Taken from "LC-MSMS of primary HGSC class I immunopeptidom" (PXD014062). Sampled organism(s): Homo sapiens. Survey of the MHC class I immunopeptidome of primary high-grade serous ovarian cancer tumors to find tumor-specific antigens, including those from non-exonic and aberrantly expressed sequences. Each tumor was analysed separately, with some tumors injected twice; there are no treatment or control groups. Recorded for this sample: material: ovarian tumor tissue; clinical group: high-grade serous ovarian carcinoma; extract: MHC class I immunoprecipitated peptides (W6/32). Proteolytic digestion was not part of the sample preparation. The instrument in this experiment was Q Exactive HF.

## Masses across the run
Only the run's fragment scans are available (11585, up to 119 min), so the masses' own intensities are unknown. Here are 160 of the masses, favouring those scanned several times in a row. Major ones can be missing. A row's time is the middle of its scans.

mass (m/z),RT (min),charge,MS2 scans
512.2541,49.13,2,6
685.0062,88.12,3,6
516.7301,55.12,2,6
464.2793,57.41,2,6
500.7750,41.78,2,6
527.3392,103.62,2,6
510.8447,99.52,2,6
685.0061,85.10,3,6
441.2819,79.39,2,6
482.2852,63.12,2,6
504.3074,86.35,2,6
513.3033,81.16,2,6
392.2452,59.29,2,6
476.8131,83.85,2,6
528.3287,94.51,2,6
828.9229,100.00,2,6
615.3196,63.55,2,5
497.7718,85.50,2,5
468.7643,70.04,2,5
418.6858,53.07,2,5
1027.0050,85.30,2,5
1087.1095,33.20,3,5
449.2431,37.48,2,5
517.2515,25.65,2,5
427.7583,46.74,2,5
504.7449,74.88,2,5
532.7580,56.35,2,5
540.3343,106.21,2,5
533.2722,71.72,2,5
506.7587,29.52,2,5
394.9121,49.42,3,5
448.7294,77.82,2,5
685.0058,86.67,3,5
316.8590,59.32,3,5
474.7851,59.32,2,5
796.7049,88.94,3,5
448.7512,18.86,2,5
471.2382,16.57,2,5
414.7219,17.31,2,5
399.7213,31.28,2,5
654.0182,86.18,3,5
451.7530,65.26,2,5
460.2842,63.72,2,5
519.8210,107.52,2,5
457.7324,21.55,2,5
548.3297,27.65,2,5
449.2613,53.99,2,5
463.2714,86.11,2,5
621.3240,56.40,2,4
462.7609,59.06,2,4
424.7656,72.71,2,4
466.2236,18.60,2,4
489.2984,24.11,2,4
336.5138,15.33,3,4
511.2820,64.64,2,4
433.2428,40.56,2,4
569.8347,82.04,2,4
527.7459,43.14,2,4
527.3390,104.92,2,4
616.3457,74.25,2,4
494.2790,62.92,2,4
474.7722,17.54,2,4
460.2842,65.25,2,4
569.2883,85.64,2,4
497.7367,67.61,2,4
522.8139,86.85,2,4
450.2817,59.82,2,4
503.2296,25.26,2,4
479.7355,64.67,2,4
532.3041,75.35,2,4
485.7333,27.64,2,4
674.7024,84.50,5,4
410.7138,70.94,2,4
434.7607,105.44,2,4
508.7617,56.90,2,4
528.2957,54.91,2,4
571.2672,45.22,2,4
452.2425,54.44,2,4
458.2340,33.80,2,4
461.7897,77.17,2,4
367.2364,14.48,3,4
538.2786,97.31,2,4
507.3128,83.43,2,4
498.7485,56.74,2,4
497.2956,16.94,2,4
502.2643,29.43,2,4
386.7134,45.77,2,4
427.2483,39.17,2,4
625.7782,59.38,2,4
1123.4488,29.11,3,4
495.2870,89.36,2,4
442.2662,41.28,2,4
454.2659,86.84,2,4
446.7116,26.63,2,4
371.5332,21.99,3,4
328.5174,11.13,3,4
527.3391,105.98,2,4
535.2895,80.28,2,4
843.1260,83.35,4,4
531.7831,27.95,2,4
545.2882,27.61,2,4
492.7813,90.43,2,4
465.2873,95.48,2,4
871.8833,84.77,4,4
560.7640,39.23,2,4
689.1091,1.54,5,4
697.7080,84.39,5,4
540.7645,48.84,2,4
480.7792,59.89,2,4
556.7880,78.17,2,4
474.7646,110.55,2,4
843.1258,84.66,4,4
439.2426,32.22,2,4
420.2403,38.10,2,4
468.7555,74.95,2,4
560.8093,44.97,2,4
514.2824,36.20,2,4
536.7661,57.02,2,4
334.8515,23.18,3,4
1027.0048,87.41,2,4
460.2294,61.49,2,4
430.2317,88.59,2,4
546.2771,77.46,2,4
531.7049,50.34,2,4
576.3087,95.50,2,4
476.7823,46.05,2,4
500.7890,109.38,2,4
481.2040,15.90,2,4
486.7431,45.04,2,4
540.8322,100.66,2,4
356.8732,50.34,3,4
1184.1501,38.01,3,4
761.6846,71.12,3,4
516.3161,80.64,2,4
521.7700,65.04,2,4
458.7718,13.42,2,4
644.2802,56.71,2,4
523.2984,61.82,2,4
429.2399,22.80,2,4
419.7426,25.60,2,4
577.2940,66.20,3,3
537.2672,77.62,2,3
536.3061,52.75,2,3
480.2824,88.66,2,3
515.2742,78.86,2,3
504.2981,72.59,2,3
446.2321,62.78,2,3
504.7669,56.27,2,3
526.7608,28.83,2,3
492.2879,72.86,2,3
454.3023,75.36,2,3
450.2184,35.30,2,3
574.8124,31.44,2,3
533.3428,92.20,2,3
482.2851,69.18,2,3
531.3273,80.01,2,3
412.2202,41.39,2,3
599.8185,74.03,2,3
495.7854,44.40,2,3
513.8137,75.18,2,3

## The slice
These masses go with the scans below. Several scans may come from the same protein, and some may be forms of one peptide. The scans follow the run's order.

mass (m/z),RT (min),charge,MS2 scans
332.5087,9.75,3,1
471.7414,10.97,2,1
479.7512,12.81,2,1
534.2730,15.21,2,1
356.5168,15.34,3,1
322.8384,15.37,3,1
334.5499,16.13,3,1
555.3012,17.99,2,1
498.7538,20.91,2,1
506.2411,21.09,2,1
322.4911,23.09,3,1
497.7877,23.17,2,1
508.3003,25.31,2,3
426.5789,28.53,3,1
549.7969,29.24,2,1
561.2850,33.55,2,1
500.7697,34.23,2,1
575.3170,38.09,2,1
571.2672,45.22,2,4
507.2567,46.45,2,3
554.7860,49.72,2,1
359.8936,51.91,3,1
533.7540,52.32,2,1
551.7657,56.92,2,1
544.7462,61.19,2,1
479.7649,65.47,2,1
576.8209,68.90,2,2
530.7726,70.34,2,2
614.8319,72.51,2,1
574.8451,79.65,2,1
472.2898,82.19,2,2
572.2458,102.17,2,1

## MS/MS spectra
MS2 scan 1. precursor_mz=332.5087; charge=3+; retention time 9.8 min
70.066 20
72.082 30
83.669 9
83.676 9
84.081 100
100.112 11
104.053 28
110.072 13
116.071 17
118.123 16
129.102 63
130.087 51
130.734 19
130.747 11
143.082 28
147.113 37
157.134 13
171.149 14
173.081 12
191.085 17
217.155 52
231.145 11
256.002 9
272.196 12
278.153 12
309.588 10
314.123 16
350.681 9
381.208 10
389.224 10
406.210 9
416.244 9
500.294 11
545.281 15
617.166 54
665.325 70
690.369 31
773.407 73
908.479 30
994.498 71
Top hit: SMRKSGAMK (99%)
Source protein: BCL2/adenovirus E1B 19 kDa protein-interacting protein 3-like (BNIP3L, O60238)
Labelled peaks:
84.081	imm. K-NH3
104.053	imm. M
129.102	y1-H2O
130.087	y1-NH3
147.113	y1
191.085	a2
278.153	y2
350.681	b7-H2O++
389.224	y7++
406.210	y4
908.479	y8

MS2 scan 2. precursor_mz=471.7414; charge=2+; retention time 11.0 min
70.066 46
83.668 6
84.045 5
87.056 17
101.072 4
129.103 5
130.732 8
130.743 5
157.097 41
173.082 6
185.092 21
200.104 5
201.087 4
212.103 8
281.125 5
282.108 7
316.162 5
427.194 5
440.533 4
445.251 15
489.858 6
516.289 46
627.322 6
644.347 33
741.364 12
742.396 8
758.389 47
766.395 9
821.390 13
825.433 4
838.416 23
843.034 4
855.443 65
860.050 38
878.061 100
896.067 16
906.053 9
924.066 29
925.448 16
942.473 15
Top hit: SPNQARAQA (99%)
Source protein: Polypyrimidine tract-binding protein 1 (PTBP1, P26599)
Labelled peaks:
70.066	imm. P
84.045	imm. Q-NH3
87.056	imm. N
101.072	imm. Q
157.097	a2
185.092	b2
200.104	y2-H2O
201.087	y2-NH3
212.103	PN internal
281.125	b3-H2O
282.108	b3-NH3
427.194	b4
445.251	y4
516.289	y5
627.322	y6-NH3
644.347	y6
741.364	y7-NH3
758.389	y7
838.416	y8-NH3
855.443	y8
942.473	p

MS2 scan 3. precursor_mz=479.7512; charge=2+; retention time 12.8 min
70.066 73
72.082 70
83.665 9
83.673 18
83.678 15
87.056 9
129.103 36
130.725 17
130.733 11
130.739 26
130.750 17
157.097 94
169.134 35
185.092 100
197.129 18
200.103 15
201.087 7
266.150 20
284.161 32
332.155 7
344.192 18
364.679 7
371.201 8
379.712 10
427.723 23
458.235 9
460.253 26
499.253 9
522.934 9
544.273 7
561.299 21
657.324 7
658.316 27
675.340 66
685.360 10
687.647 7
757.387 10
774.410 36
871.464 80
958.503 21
Top hit: SPVNTKNQA (99%)
Source protein: Actin-related protein 2/3 complex subunit 5-like protein (ARPC5L, Q9BPX5)
Labelled peaks:
70.066	imm. P
72.082	imm. V
87.056	imm. N
157.097	a2
169.134	PV-CO internal
185.092	b2
197.129	PV internal
200.103	y2-H2O
201.087	y2-NH3
266.150	b3-H2O
284.161	b3
332.155	y3
344.192	NTK internal
371.201	b7++
427.723	y8-NH3++
458.235	NTKN internal
460.253	y4
499.253	b5
544.273	y5-NH3
561.299	y5
657.324	y6-H2O
658.316	y6-NH3
675.340	y6
757.387	y7-NH3
774.410	y7
871.464	y8

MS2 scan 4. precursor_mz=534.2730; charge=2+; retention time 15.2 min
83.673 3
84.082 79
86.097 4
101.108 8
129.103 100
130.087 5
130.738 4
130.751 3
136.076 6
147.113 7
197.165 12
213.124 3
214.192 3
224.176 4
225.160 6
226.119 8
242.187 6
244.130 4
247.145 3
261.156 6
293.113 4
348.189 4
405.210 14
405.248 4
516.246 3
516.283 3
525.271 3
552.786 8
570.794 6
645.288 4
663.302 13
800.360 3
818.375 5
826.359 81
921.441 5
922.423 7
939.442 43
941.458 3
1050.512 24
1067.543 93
Top hit: KLYEEGSNK (99%)
Source protein: Proteasome subunit alpha type-3 (PSMA3, P25788)
Labelled peaks:
84.082	imm. K-NH3
86.097	imm. L/I
101.108	a1
129.103	y1-H2O
130.087	y1-NH3
136.076	imm. Y
147.113	y1
214.192	a2
224.176	b2-H2O
225.160	b2-NH3
242.187	b2
244.130	y2-NH3
261.156	y2
293.113	YE internal
348.189	y3
405.210	y4
405.248	b3
516.246	y5-H2O
516.283	b4-H2O
525.271	p-H2O++
645.288	y6-H2O
663.302	y6
826.359	y7
921.441	b8
922.423	y8-NH3
939.442	y8
1067.543	p

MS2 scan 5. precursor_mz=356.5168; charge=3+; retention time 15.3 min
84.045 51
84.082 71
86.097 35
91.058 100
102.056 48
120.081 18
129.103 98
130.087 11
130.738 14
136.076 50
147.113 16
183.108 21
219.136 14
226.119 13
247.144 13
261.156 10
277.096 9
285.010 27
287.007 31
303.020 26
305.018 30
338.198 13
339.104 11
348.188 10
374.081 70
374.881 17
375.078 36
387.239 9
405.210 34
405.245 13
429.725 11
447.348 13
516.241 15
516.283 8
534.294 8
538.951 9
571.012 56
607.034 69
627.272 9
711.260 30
Same neutral mass as scan 4, in a different charge state and at about the same time. Recurring here: scan 4's y1, y2, y3 and y4.
Top hit: KLYEEGSNK (99%)
Source protein: Proteasome subunit alpha type-3 (PSMA3, P25788)
Labelled peaks:
84.045	imm. E-H2O
84.082	imm. K-NH3
86.097	imm. L/I
102.056	imm. E
129.103	y1-H2O
130.087	y1-NH3
136.076	imm. Y
147.113	y1
261.156	y2
348.188	y3
387.239	b3-H2O
405.210	y4
516.241	y5-H2O
516.283	b4-H2O
534.294	b4

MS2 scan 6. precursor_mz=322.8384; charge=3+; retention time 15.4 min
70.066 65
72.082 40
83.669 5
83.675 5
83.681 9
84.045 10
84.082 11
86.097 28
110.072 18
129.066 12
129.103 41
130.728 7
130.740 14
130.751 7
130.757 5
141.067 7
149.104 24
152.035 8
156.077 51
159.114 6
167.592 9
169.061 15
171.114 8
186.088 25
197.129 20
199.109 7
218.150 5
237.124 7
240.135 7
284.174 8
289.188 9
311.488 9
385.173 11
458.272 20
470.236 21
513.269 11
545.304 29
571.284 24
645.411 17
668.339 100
Top hit: GQIPTGEKH (99%)
Source protein: Zinc finger protein 251 (ZNF251, Q9BRH9)
Labelled peaks:
70.066	imm. P
84.045	imm. E-H2O
84.082	imm. K-NH3
86.097	imm. L/I
110.072	imm. H
156.077	y1
169.061	b2-NH3
171.114	PT-CO internal
186.088	b2
199.109	PT internal
284.174	y2
385.173	PTGE internal
470.236	y4
513.269	PTGEK internal
571.284	y5
668.339	y6

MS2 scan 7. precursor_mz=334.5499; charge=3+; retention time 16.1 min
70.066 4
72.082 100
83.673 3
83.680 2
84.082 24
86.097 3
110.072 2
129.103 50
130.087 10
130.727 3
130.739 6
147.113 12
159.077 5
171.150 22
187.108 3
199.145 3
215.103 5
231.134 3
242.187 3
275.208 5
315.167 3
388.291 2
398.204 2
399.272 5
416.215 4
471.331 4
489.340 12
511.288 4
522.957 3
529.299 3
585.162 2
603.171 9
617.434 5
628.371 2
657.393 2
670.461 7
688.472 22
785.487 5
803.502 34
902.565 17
Top hit: VVDAKTLKK (99%)
Source protein: X-ray repair cross-complementing protein 5 (XRCC5, P13010)
Labelled peaks:
72.082	imm. V
84.082	imm. K-NH3
86.097	imm. L/I
129.103	y1-H2O
130.087	y1-NH3
147.113	y1
171.150	a2
187.108	VD-CO internal
199.145	b2
215.103	VD internal
242.187	LK internal
275.208	y2
315.167	DAK internal
388.291	y3
416.215	DAKT internal
471.331	y4-H2O
489.340	y4
617.434	y5
670.461	y6-H2O
688.472	y6
785.487	y7-H2O
803.502	y7
902.565	y8

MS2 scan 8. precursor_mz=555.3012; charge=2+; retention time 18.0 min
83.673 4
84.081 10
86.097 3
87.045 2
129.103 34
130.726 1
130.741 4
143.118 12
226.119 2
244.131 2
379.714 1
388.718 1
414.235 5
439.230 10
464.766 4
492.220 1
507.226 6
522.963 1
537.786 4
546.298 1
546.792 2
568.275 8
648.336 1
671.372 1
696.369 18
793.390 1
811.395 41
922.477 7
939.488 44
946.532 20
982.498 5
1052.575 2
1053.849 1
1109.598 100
Top hit: GLKDKETRY (99%)
Source protein: Lysine--tRNA ligase (KARS1, Q15046)
Labelled peaks:
84.081	imm. K-NH3
86.097	imm. L/I
143.118	a2
244.131	KD internal
414.235	b4
439.230	y3
464.766	b8++
546.298	p-H2O++
546.792	p-NH3++
568.275	y4
671.372	b6
696.369	y5
793.390	y6-H2O
811.395	y6
939.488	y7
1052.575	y8
1109.598	p

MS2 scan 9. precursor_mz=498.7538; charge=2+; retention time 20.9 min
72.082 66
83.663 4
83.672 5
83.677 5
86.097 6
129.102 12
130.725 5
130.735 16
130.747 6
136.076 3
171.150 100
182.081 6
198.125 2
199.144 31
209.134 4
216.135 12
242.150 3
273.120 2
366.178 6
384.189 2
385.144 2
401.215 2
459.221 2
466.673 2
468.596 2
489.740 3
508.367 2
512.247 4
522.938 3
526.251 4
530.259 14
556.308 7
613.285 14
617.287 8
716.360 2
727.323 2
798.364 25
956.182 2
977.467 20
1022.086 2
Top hit: VVANSKESY (99%)
Source protein: Large ribosomal subunit protein eL22 (RPL22, P35268)
Labelled peaks:
72.082	imm. V
136.076	imm. Y
171.150	a2
182.081	y1
198.125	SK-H2O internal
199.144	b2
216.135	SK internal
273.120	ANS internal
401.215	ANSK internal
459.221	NSKE internal
526.251	y4
613.285	y5
727.323	y6
798.364	y7

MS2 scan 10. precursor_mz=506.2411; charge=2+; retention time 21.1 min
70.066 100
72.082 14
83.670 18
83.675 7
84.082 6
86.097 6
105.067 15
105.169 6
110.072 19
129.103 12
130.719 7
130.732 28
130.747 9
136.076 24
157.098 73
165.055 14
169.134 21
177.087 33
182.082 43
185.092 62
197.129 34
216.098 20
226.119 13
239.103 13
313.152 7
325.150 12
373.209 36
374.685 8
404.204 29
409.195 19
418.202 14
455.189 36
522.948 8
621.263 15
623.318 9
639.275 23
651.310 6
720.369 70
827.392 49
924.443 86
Top hit: SPSETHPVSA (90%)
Source protein: Rab11 family-interacting protein 1 (RAB11FIP1, Q6WKZ4)
Labelled peaks:
70.066	imm. P
72.082	imm. V
110.072	imm. H
157.098	a2
169.134	PV-CO internal
177.087	y2
185.092	b2
197.129	PV internal
373.209	y4
409.195	b8-H2O++
418.202	b8++
455.189	SETH internal
621.263	b6-H2O
639.275	b6
827.392	y8
924.443	y9

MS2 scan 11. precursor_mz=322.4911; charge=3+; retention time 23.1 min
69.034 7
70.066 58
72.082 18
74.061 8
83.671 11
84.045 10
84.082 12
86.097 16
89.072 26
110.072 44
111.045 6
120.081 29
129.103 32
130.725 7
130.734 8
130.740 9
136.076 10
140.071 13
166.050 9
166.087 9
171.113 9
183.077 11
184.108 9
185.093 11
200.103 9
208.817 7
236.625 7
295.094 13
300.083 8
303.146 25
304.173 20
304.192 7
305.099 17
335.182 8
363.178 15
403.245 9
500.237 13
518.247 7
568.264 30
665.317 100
Top hit: AQTPGAHHF (99%)
Source protein: Mediator of RNA polymerase II transcription subunit 26 (MED26, O95402)
Labelled peaks:
70.066	imm. P
74.061	imm. T
84.045	imm. Q-NH3
110.072	imm. H
120.081	imm. F
166.087	y1
183.077	b2-NH3
200.103	b2
303.146	y2
363.178	PGAH internal
500.237	PGAHH internal
568.264	y5
665.317	y6

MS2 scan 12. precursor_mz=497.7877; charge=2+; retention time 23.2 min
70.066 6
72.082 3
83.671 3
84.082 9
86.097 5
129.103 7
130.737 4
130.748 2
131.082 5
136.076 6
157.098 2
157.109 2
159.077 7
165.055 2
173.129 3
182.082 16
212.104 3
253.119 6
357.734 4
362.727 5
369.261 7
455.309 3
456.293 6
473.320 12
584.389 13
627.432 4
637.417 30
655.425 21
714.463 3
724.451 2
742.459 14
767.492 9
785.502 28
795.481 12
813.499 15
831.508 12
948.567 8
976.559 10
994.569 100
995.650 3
Top hit: RVISKASAY (99%)
Source protein: InaD-like protein (PATJ, Q8NI35)
Labelled peaks:
72.082	imm. V
84.082	imm. K-NH3
86.097	imm. L/I
136.076	imm. Y
182.082	y1
253.119	y2
362.727	b7-H2O++
369.261	b3
456.293	b4
584.389	b5
627.432	a6
637.417	b6-H2O
655.425	b6
714.463	a7
724.451	b7-H2O
742.459	b7
785.502	a8
795.481	b8-H2O
813.499	b8
994.569	p

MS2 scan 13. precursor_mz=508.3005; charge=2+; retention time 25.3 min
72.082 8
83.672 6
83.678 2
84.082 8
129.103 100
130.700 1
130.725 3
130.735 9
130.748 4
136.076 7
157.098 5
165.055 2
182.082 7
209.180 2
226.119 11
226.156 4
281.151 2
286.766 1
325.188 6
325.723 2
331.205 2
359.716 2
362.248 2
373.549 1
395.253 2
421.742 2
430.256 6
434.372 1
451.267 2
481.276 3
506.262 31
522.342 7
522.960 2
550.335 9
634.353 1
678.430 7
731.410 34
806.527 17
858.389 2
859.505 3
Top hit: GVKPKPQVY (99%)
Source protein: 2'-5'-oligoadenylate synthase 3 (OAS3, Q9Y6K5)
Labelled peaks:
72.082	imm. V
84.082	imm. K-NH3
129.103	a2
136.076	imm. Y
157.098	b2
182.082	y1
226.119	PQ internal
226.156	KP internal
281.151	y2
325.188	PQV internal
359.716	b7-NH3++
421.742	y7-NH3++
430.256	y7++
451.267	PKPQ internal
506.262	y4
550.335	PKPQV internal
634.353	y5
731.410	y6
859.505	y7

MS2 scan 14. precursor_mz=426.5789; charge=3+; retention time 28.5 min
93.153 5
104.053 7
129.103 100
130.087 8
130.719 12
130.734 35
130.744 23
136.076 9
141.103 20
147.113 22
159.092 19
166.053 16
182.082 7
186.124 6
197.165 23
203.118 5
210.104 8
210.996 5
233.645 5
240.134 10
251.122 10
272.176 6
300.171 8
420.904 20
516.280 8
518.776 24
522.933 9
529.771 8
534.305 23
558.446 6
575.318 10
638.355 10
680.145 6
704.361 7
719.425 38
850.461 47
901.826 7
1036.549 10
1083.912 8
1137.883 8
Top hit: KIWMGKMQKK (99%)
Source protein: Serpin H1 (SERPINH1, P50454)
Labelled peaks:
104.053	imm. M
129.103	y1-H2O
130.087	y1-NH3
147.113	y1
159.092	imm. W
420.904	p-NH3+++
518.776	y8++
534.305	y4
575.318	y9++
719.425	y6
850.461	y7
1036.549	y8

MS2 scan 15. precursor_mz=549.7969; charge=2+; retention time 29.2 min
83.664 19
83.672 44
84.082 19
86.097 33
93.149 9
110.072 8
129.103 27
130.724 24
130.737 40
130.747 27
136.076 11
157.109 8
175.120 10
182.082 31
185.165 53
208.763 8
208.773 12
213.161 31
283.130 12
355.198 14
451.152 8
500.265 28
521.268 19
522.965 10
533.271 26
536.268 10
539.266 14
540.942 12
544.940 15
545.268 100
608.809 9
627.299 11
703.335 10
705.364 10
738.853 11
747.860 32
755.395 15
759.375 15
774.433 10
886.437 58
Top hit: VLMKKSETY (99%)
Source protein: Serine/threonine-protein kinase SMG1 (SMG1, Q96Q15)
Labelled peaks:
84.082	imm. K-NH3
86.097	imm. L/I
136.076	imm. Y
182.082	y1
185.165	a2
213.161	b2
283.130	y2
500.265	y8++
627.299	y5
755.395	y6
886.437	y7

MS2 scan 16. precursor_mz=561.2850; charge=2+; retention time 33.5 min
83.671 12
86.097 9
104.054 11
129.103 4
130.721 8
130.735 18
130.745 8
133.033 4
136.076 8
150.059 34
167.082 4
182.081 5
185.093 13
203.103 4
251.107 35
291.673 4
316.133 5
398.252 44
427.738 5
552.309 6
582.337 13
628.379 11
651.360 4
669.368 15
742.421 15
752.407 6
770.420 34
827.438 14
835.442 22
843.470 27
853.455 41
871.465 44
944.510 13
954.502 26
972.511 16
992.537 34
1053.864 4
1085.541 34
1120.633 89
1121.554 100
Top hit: RLQPSSTTTM (99%)
Source protein: Diamine oxidase [copper-containing] (AOC1, P19801)
Labelled peaks:
86.097	imm. L/I
104.054	imm. M
150.059	y1
167.082	PS-H2O internal
185.093	PS internal
203.103	TT internal
251.107	y2
291.673	b5++
398.252	b3
582.337	b5
651.360	b6-H2O
669.368	b6
742.421	a7
752.407	b7-H2O
770.420	b7
843.470	a8
853.455	b8-H2O
871.465	b8
954.502	b9-H2O
972.511	b9

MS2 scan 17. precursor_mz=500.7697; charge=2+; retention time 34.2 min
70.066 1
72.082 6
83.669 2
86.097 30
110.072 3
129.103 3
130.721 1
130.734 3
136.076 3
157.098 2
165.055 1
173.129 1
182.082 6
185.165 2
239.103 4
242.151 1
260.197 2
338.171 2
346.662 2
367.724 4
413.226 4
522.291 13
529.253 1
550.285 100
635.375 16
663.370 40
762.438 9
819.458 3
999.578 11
Top hit: RQGAHIVGY (99%)
Source protein: Histone acetyltransferase KAT8 (KAT8, Q9H7Z6)
Labelled peaks:
72.082	imm. V
86.097	imm. L/I
110.072	imm. H
129.103	VG-CO internal
136.076	imm. Y
157.098	VG internal
182.082	y1
239.103	y2
338.171	y3
413.226	b4
522.291	a5
550.285	b5
635.375	a6
663.370	b6
762.438	b7
819.458	b8

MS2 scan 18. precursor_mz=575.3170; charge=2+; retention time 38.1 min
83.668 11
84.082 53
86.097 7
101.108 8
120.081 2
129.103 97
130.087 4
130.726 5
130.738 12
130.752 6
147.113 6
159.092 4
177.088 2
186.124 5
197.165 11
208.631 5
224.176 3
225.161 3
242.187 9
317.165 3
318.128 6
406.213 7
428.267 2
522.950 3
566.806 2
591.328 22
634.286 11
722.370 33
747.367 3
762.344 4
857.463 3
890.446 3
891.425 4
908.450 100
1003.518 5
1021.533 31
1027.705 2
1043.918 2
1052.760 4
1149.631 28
Compared with scan 14, this peptide measures about 128.10 Da lighter. Recurring here: that scan's y1. Moved by the same mass: scan 14's y4 to 406.213 (y3 here), y6 to 591.328 (y5 here), y7 to 722.370 (y6 here), y8 to 908.450 (y7 here).
Top hit: KIWMGKMQK (99%)
Source protein: Serpin H1 (SERPINH1, P50454)
Labelled peaks:
84.082	imm. K-NH3
86.097	imm. L/I
101.108	a1
129.103	y1-H2O
130.087	y1-NH3
147.113	y1
159.092	imm. W
186.124	GK internal
224.176	b2-H2O
225.161	b2-NH3
242.187	b2
317.165	MGK internal
318.128	WM internal
406.213	y3
428.267	b3
566.806	p-NH3++
591.328	y5
722.370	y6
891.425	y7-NH3
908.450	y7
1003.518	b8
1021.533	y8
1149.631	p

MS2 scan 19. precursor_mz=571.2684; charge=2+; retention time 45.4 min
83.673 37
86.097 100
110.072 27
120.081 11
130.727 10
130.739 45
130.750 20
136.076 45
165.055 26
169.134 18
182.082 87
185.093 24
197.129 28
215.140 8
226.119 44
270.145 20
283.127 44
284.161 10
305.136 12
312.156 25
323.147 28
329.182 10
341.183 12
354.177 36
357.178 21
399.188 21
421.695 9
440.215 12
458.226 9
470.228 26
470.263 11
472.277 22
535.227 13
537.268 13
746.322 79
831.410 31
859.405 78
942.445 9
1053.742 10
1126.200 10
Top hit: GQHPDPNLTY (99%)
Source protein: Phosphoglucomutase-like protein 5 (PGM5, Q15124)
Labelled peaks:
86.097	imm. L/I
110.072	imm. H
136.076	imm. Y
182.082	y1
197.129	LT-H2O internal
215.140	LT internal
283.127	y2
305.136	b3-H2O
323.147	b3
329.182	NLT internal
421.695	b8-NH3++
440.215	DPNL internal
535.227	b5
537.268	PDPNL internal
746.322	b7
831.410	a8
859.405	b8
942.445	b9-H2O

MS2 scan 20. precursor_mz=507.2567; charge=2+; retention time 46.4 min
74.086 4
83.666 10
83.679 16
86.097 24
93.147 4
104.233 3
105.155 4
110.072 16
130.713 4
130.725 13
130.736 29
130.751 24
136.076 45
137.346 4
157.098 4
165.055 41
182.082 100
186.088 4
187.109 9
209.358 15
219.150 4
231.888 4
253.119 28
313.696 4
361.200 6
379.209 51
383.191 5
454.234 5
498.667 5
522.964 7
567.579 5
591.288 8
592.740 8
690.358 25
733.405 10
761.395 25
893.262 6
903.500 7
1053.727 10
Top hit: LQHPDVAAY (99%)
Source protein: Catenin alpha-1 (CTNNA1, P35221)
Labelled peaks:
86.097	imm. L/I
110.072	imm. H
136.076	imm. Y
182.082	y1
253.119	y2
361.200	b3-H2O
379.209	b3
383.191	PDVA internal
454.234	PDVAA internal
591.288	b5
690.358	b6
733.405	a7
761.395	b7

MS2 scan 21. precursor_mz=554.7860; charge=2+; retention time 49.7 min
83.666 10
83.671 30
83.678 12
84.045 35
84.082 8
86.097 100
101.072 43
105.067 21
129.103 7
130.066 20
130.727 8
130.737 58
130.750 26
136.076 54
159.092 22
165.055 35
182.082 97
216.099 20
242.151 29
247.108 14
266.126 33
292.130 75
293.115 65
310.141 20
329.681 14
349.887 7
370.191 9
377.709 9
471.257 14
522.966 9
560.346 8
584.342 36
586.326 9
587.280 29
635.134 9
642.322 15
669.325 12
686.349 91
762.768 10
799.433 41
Top hit: SQKENVLQY (95%)
Source protein: Proliferation marker protein Ki-67 (MKI67, P46013)
Labelled peaks:
84.045	imm. E-H2O
84.082	imm. K-NH3
86.097	imm. L/I
101.072	imm. Q
136.076	imm. Y
182.082	y1
216.099	b2
242.151	LQ internal
292.130	y2-H2O
293.115	y2-NH3
310.141	y2
471.257	KENV internal
587.280	b5
669.325	b6-NH3
686.349	b6
799.433	b7

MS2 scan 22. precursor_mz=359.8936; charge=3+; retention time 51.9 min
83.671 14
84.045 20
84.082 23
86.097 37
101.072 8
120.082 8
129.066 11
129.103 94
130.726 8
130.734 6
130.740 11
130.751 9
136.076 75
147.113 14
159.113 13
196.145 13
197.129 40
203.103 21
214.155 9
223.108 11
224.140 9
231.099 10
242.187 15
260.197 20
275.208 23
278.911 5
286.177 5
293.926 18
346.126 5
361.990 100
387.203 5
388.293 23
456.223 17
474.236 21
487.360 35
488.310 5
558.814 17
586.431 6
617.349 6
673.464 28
Top hit: QIYSVVLKK (99%)
Source protein: Interferon-induced GTP-binding protein Mx2 (MX2, P20592)
Labelled peaks:
84.045	imm. Q-NH3
84.082	imm. K-NH3
86.097	imm. L/I
101.072	a1
129.103	y1-H2O
136.076	imm. Y
147.113	y1
214.155	a2
224.140	b2-H2O
275.208	y2
286.177	SVV internal
387.203	b3-H2O
388.293	y3
474.236	b4-H2O
487.360	y4
586.431	y5
673.464	y6

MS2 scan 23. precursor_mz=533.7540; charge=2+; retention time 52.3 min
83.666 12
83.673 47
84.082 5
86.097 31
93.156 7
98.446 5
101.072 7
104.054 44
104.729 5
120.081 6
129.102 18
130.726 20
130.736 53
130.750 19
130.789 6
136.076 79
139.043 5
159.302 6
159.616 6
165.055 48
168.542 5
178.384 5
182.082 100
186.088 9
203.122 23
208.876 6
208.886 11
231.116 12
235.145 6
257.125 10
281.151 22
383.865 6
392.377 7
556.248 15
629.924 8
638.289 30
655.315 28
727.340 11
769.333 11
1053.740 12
Top hit: GQQQNVMVY (99%)
Source protein: Nuclear transcription factor Y subunit beta (NFYB, P25208)
Labelled peaks:
101.072	imm. Q
104.054	imm. M
136.076	imm. Y
182.082	y1
186.088	b2
203.122	VM-CO internal
231.116	VM internal
257.125	QQ internal
281.151	y2
556.248	b5
638.289	b6-NH3
655.315	b6
769.333	b7-NH3

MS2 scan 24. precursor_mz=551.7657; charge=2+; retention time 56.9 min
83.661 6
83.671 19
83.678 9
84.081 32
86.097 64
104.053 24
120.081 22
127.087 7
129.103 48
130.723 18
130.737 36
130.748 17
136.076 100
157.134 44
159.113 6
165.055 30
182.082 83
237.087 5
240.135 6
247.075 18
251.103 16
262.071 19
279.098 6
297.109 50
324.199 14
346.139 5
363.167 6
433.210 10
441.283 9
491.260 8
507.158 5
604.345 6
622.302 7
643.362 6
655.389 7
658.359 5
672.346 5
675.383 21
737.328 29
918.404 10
Top hit: ALKQYAMDY (99%)
Source protein: Interferon-induced protein with tetratricopeptide repeats 3 (IFIT3, O14879)
Labelled peaks:
84.081	imm. K-NH3
86.097	imm. L/I
104.053	imm. M
136.076	imm. Y
157.134	a2
182.082	y1
247.075	MD internal
279.098	y2-H2O
297.109	y2
363.167	QYA internal
441.283	b4
491.260	KQYA internal
604.345	b5
658.359	b6-NH3
675.383	b6
918.404	y7

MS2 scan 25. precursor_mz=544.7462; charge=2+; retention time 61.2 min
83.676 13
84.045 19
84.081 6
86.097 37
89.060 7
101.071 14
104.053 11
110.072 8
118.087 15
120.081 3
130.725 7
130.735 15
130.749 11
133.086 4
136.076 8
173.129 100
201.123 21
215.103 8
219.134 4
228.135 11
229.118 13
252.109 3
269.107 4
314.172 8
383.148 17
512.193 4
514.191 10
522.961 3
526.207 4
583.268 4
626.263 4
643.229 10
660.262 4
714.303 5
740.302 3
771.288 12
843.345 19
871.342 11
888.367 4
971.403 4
Top hit: SLMNHMEQV (99%)
Source protein: Zinc finger protein 521 (ZNF521, Q96K83)
Labelled peaks:
84.045	imm. E-H2O
86.097	imm. L/I
101.071	imm. Q
104.053	imm. M
110.072	imm. H
118.087	y1
173.129	a2
201.123	b2
228.135	y2-H2O
229.118	y2-NH3
252.109	NH internal
269.107	HM internal
383.148	MNH internal
512.193	NHME internal
514.191	MNHM internal
526.207	HMEQ internal
583.268	b5
626.263	y5-NH3
714.303	b6
740.302	y6-NH3
843.345	b7
871.342	y7-NH3
888.367	y7
971.403	b8

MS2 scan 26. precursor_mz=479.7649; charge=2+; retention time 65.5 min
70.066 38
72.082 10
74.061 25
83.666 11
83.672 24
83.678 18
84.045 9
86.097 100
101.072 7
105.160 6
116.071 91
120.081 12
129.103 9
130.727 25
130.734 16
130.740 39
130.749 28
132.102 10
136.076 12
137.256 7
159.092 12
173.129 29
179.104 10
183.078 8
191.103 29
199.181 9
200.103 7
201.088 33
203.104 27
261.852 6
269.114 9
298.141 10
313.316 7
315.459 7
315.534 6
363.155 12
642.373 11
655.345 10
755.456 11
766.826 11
Top hit: no reliable match

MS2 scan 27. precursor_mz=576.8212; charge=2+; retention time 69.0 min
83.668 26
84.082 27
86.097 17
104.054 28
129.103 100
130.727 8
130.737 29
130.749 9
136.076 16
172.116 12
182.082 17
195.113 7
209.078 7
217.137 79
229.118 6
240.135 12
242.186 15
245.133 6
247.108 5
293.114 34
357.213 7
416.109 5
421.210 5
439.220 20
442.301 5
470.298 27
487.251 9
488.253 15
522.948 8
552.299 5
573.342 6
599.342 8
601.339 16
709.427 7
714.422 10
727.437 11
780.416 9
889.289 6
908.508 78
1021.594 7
Top hit: MLKDIIKEY (99%)
Source protein: Melanoma-associated antigen D2 (MAGED2, Q9UNF1)
Labelled peaks:
84.082	imm. K-NH3
86.097	imm. L/I
104.054	imm. M
136.076	imm. Y
182.082	y1
217.137	a2
229.118	DI internal
242.186	LK internal
245.133	b2
293.114	y2-H2O
357.213	LKD internal
421.210	y3-H2O
439.220	y3
470.298	LKDI internal
488.253	b4
552.299	y4
573.342	a5
601.339	b5
714.422	b6
780.416	y6
908.508	y7
1021.594	y8

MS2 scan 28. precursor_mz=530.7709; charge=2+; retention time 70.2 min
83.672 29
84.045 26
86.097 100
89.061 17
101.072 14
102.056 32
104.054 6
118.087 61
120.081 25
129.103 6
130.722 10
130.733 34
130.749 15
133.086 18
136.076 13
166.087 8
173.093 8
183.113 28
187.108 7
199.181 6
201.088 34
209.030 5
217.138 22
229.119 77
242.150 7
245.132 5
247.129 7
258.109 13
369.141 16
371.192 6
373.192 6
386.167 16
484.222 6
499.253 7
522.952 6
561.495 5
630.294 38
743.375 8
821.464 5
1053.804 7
Top hit: MLQEQLAEV (95%)
Source protein: Collagen alpha-2(IX) chain (COL9A2, Q14055)
Labelled peaks:
84.045	imm. E-H2O
86.097	imm. L/I
101.072	imm. Q
102.056	imm. E
104.054	imm. M
118.087	y1
173.093	AE-CO internal
201.088	AE internal
217.138	a2
229.119	y2-H2O
242.150	LQ internal
245.132	b2
247.129	y2
258.109	QE internal
371.192	LQE internal
373.192	b3
386.167	QEQ internal
484.222	b4-H2O
499.253	LQEQ internal
630.294	b5
743.375	b6

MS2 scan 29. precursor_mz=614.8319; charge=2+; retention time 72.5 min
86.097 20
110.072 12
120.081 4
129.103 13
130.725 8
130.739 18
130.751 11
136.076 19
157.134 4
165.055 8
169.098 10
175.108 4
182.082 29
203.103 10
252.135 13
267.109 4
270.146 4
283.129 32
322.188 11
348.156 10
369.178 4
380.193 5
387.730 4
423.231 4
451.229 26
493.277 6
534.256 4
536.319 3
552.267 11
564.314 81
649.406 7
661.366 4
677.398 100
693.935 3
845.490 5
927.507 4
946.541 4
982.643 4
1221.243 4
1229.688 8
Top hit: ALHELIPATTY (99%)
Source protein: ADP-ribosylation factor-like protein 4C (ARL4C, P56559)
Labelled peaks:
86.097	imm. L/I
110.072	imm. H
136.076	imm. Y
157.134	a2
169.098	PA internal
175.108	TT-CO internal
182.082	y1
203.103	TT internal
252.135	PAT-H2O internal
267.109	HE internal
270.146	PAT internal
283.129	y2
322.188	b3
380.193	LHE internal
387.730	b7++
451.229	b4
493.277	LHEL internal
534.256	y5-H2O
536.319	a5
552.267	y5
564.314	b5
649.406	a6
677.398	b6
845.490	b8
946.541	b9

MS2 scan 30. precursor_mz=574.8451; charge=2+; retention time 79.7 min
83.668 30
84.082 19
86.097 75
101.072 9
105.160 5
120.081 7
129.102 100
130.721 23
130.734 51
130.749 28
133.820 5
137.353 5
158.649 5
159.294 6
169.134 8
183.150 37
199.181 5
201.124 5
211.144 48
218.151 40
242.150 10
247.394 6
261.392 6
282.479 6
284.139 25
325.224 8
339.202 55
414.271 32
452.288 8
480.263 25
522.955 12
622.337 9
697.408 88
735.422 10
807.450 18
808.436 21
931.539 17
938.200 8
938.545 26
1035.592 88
Top hit: IPIQPWPVKA (99%)
Source protein: 2'-5'-oligoadenylate synthase 3 (OAS3, Q9Y6K5)
Labelled peaks:
84.082	imm. K-NH3
86.097	imm. L/I
101.072	imm. Q
183.150	a2
201.124	y2-NH3
211.144	b2
218.151	y2
242.150	IQ internal
284.139	PW internal
325.224	PVK internal
339.202	PIQ internal
414.271	y4
452.288	b4
480.263	PWPV internal
622.337	PIQPW internal
697.408	y6
735.422	b6
808.436	y7-NH3
931.539	b8
938.545	y8
1035.592	y9

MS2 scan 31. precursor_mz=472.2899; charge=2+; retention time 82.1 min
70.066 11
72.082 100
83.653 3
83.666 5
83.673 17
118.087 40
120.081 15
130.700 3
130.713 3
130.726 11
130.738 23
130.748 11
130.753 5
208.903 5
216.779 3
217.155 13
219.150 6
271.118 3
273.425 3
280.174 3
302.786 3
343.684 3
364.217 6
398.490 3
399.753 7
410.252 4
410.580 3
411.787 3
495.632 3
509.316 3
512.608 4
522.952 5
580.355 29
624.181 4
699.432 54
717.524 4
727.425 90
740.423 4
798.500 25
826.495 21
Top hit: GPVRVAFVV (99%)
Source protein: CCN family member 2 (CCN2, P29279)
Labelled peaks:
70.066	imm. P
72.082	imm. V
118.087	y1
120.081	imm. F
217.155	y2
364.217	y3
410.252	b4
509.316	b5
580.355	b6
699.432	a7
727.425	b7
798.500	a8
826.495	b8

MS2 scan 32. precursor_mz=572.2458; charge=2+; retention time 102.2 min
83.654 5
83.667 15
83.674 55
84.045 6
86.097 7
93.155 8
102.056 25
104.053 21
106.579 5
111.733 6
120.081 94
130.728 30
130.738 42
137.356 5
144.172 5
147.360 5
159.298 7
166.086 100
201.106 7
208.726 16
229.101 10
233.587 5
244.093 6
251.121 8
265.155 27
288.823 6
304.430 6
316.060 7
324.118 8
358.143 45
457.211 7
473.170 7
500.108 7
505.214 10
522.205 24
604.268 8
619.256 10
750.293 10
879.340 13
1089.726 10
Top hit: FMQDPMEVF (99%)
Source protein: ATP-dependent RNA helicase DDX39A (DDX39A, O00148)
Labelled peaks:
84.045	imm. E-H2O
102.056	imm. E
104.053	imm. M
120.081	imm. F
166.086	y1
201.106	PM-CO internal
229.101	PM internal
244.093	QD internal
251.121	a2
265.155	y2
358.143	PME internal
457.211	PMEV internal
473.170	DPME internal
522.205	b4
619.256	b5
750.293	b6
879.340	b7

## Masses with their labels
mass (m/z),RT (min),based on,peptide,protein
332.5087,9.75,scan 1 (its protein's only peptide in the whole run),SMRKSGAMK,BNIP3L (rests on one peptide)
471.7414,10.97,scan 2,SPNQARAQA,PTBP1
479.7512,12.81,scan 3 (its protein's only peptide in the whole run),SPVNTKNQA,ARPC5L (rests on one peptide)
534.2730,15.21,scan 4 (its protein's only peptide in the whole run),KLYEEGSNK,PSMA3 (rests on one peptide)
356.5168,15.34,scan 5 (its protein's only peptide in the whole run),KLYEEGSNK,PSMA3 (rests on one peptide)
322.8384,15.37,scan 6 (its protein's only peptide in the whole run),GQIPTGEKH,ZNF251 (rests on one peptide)
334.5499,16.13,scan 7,VVDAKTLKK,XRCC5
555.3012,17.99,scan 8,GLKDKETRY,KARS1
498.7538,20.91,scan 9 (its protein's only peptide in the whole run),VVANSKESY,RPL22 (rests on one peptide)
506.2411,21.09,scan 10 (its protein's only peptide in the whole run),SPSETHPVSA,RAB11FIP1 (rests on one peptide)
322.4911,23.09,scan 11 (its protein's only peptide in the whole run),AQTPGAHHF,MED26 (rests on one peptide)
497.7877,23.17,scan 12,RVISKASAY,PATJ
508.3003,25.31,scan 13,GVKPKPQVY,OAS3
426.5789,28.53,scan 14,KIWMGKMQKK,SERPINH1
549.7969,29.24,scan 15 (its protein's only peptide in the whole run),VLMKKSETY,SMG1 (rests on one peptide)
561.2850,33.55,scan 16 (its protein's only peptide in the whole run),RLQPSSTTTM,AOC1 (rests on one peptide)
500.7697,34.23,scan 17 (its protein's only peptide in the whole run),RQGAHIVGY,KAT8 (rests on one peptide)
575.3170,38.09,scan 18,KIWMGKMQK,SERPINH1
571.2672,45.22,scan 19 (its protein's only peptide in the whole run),GQHPDPNLTY,PGM5 (rests on one peptide)
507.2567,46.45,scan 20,LQHPDVAAY,CTNNA1
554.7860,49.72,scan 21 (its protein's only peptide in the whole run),SQKENVLQY,MKI67 (rests on one peptide)
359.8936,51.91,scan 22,QIYSVVLKK,MX2
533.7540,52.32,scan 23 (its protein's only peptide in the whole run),GQQQNVMVY,NFYB (rests on one peptide)
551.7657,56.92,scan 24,ALKQYAMDY,IFIT3
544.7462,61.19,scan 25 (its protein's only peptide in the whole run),SLMNHMEQV,ZNF521 (rests on one peptide)
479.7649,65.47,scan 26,unlabelled,-
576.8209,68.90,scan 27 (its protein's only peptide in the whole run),MLKDIIKEY,MAGED2 (rests on one peptide)
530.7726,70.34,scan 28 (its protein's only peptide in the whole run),MLQEQLAEV,COL9A2 (rests on one peptide)
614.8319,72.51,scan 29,ALHELIPATTY,ARL4C
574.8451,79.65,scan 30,IPIQPWPVKA,OAS3
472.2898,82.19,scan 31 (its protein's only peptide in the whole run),GPVRVAFVV,CCN2 (rests on one peptide)
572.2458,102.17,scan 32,FMQDPMEVF,DDX39A

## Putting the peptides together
- Scans 13 and 30: 2 peptides of 2'-5'-oligoadenylate synthase 3 (OAS3, Q9Y6K5). These scans cover residues 159-167 and 1076-1085 of its 1087 residues.
- Scans 14 and 18: 2 peptides of Serpin H1 (SERPINH1, P50454). These scans cover residues 291-300 of its 418 residues.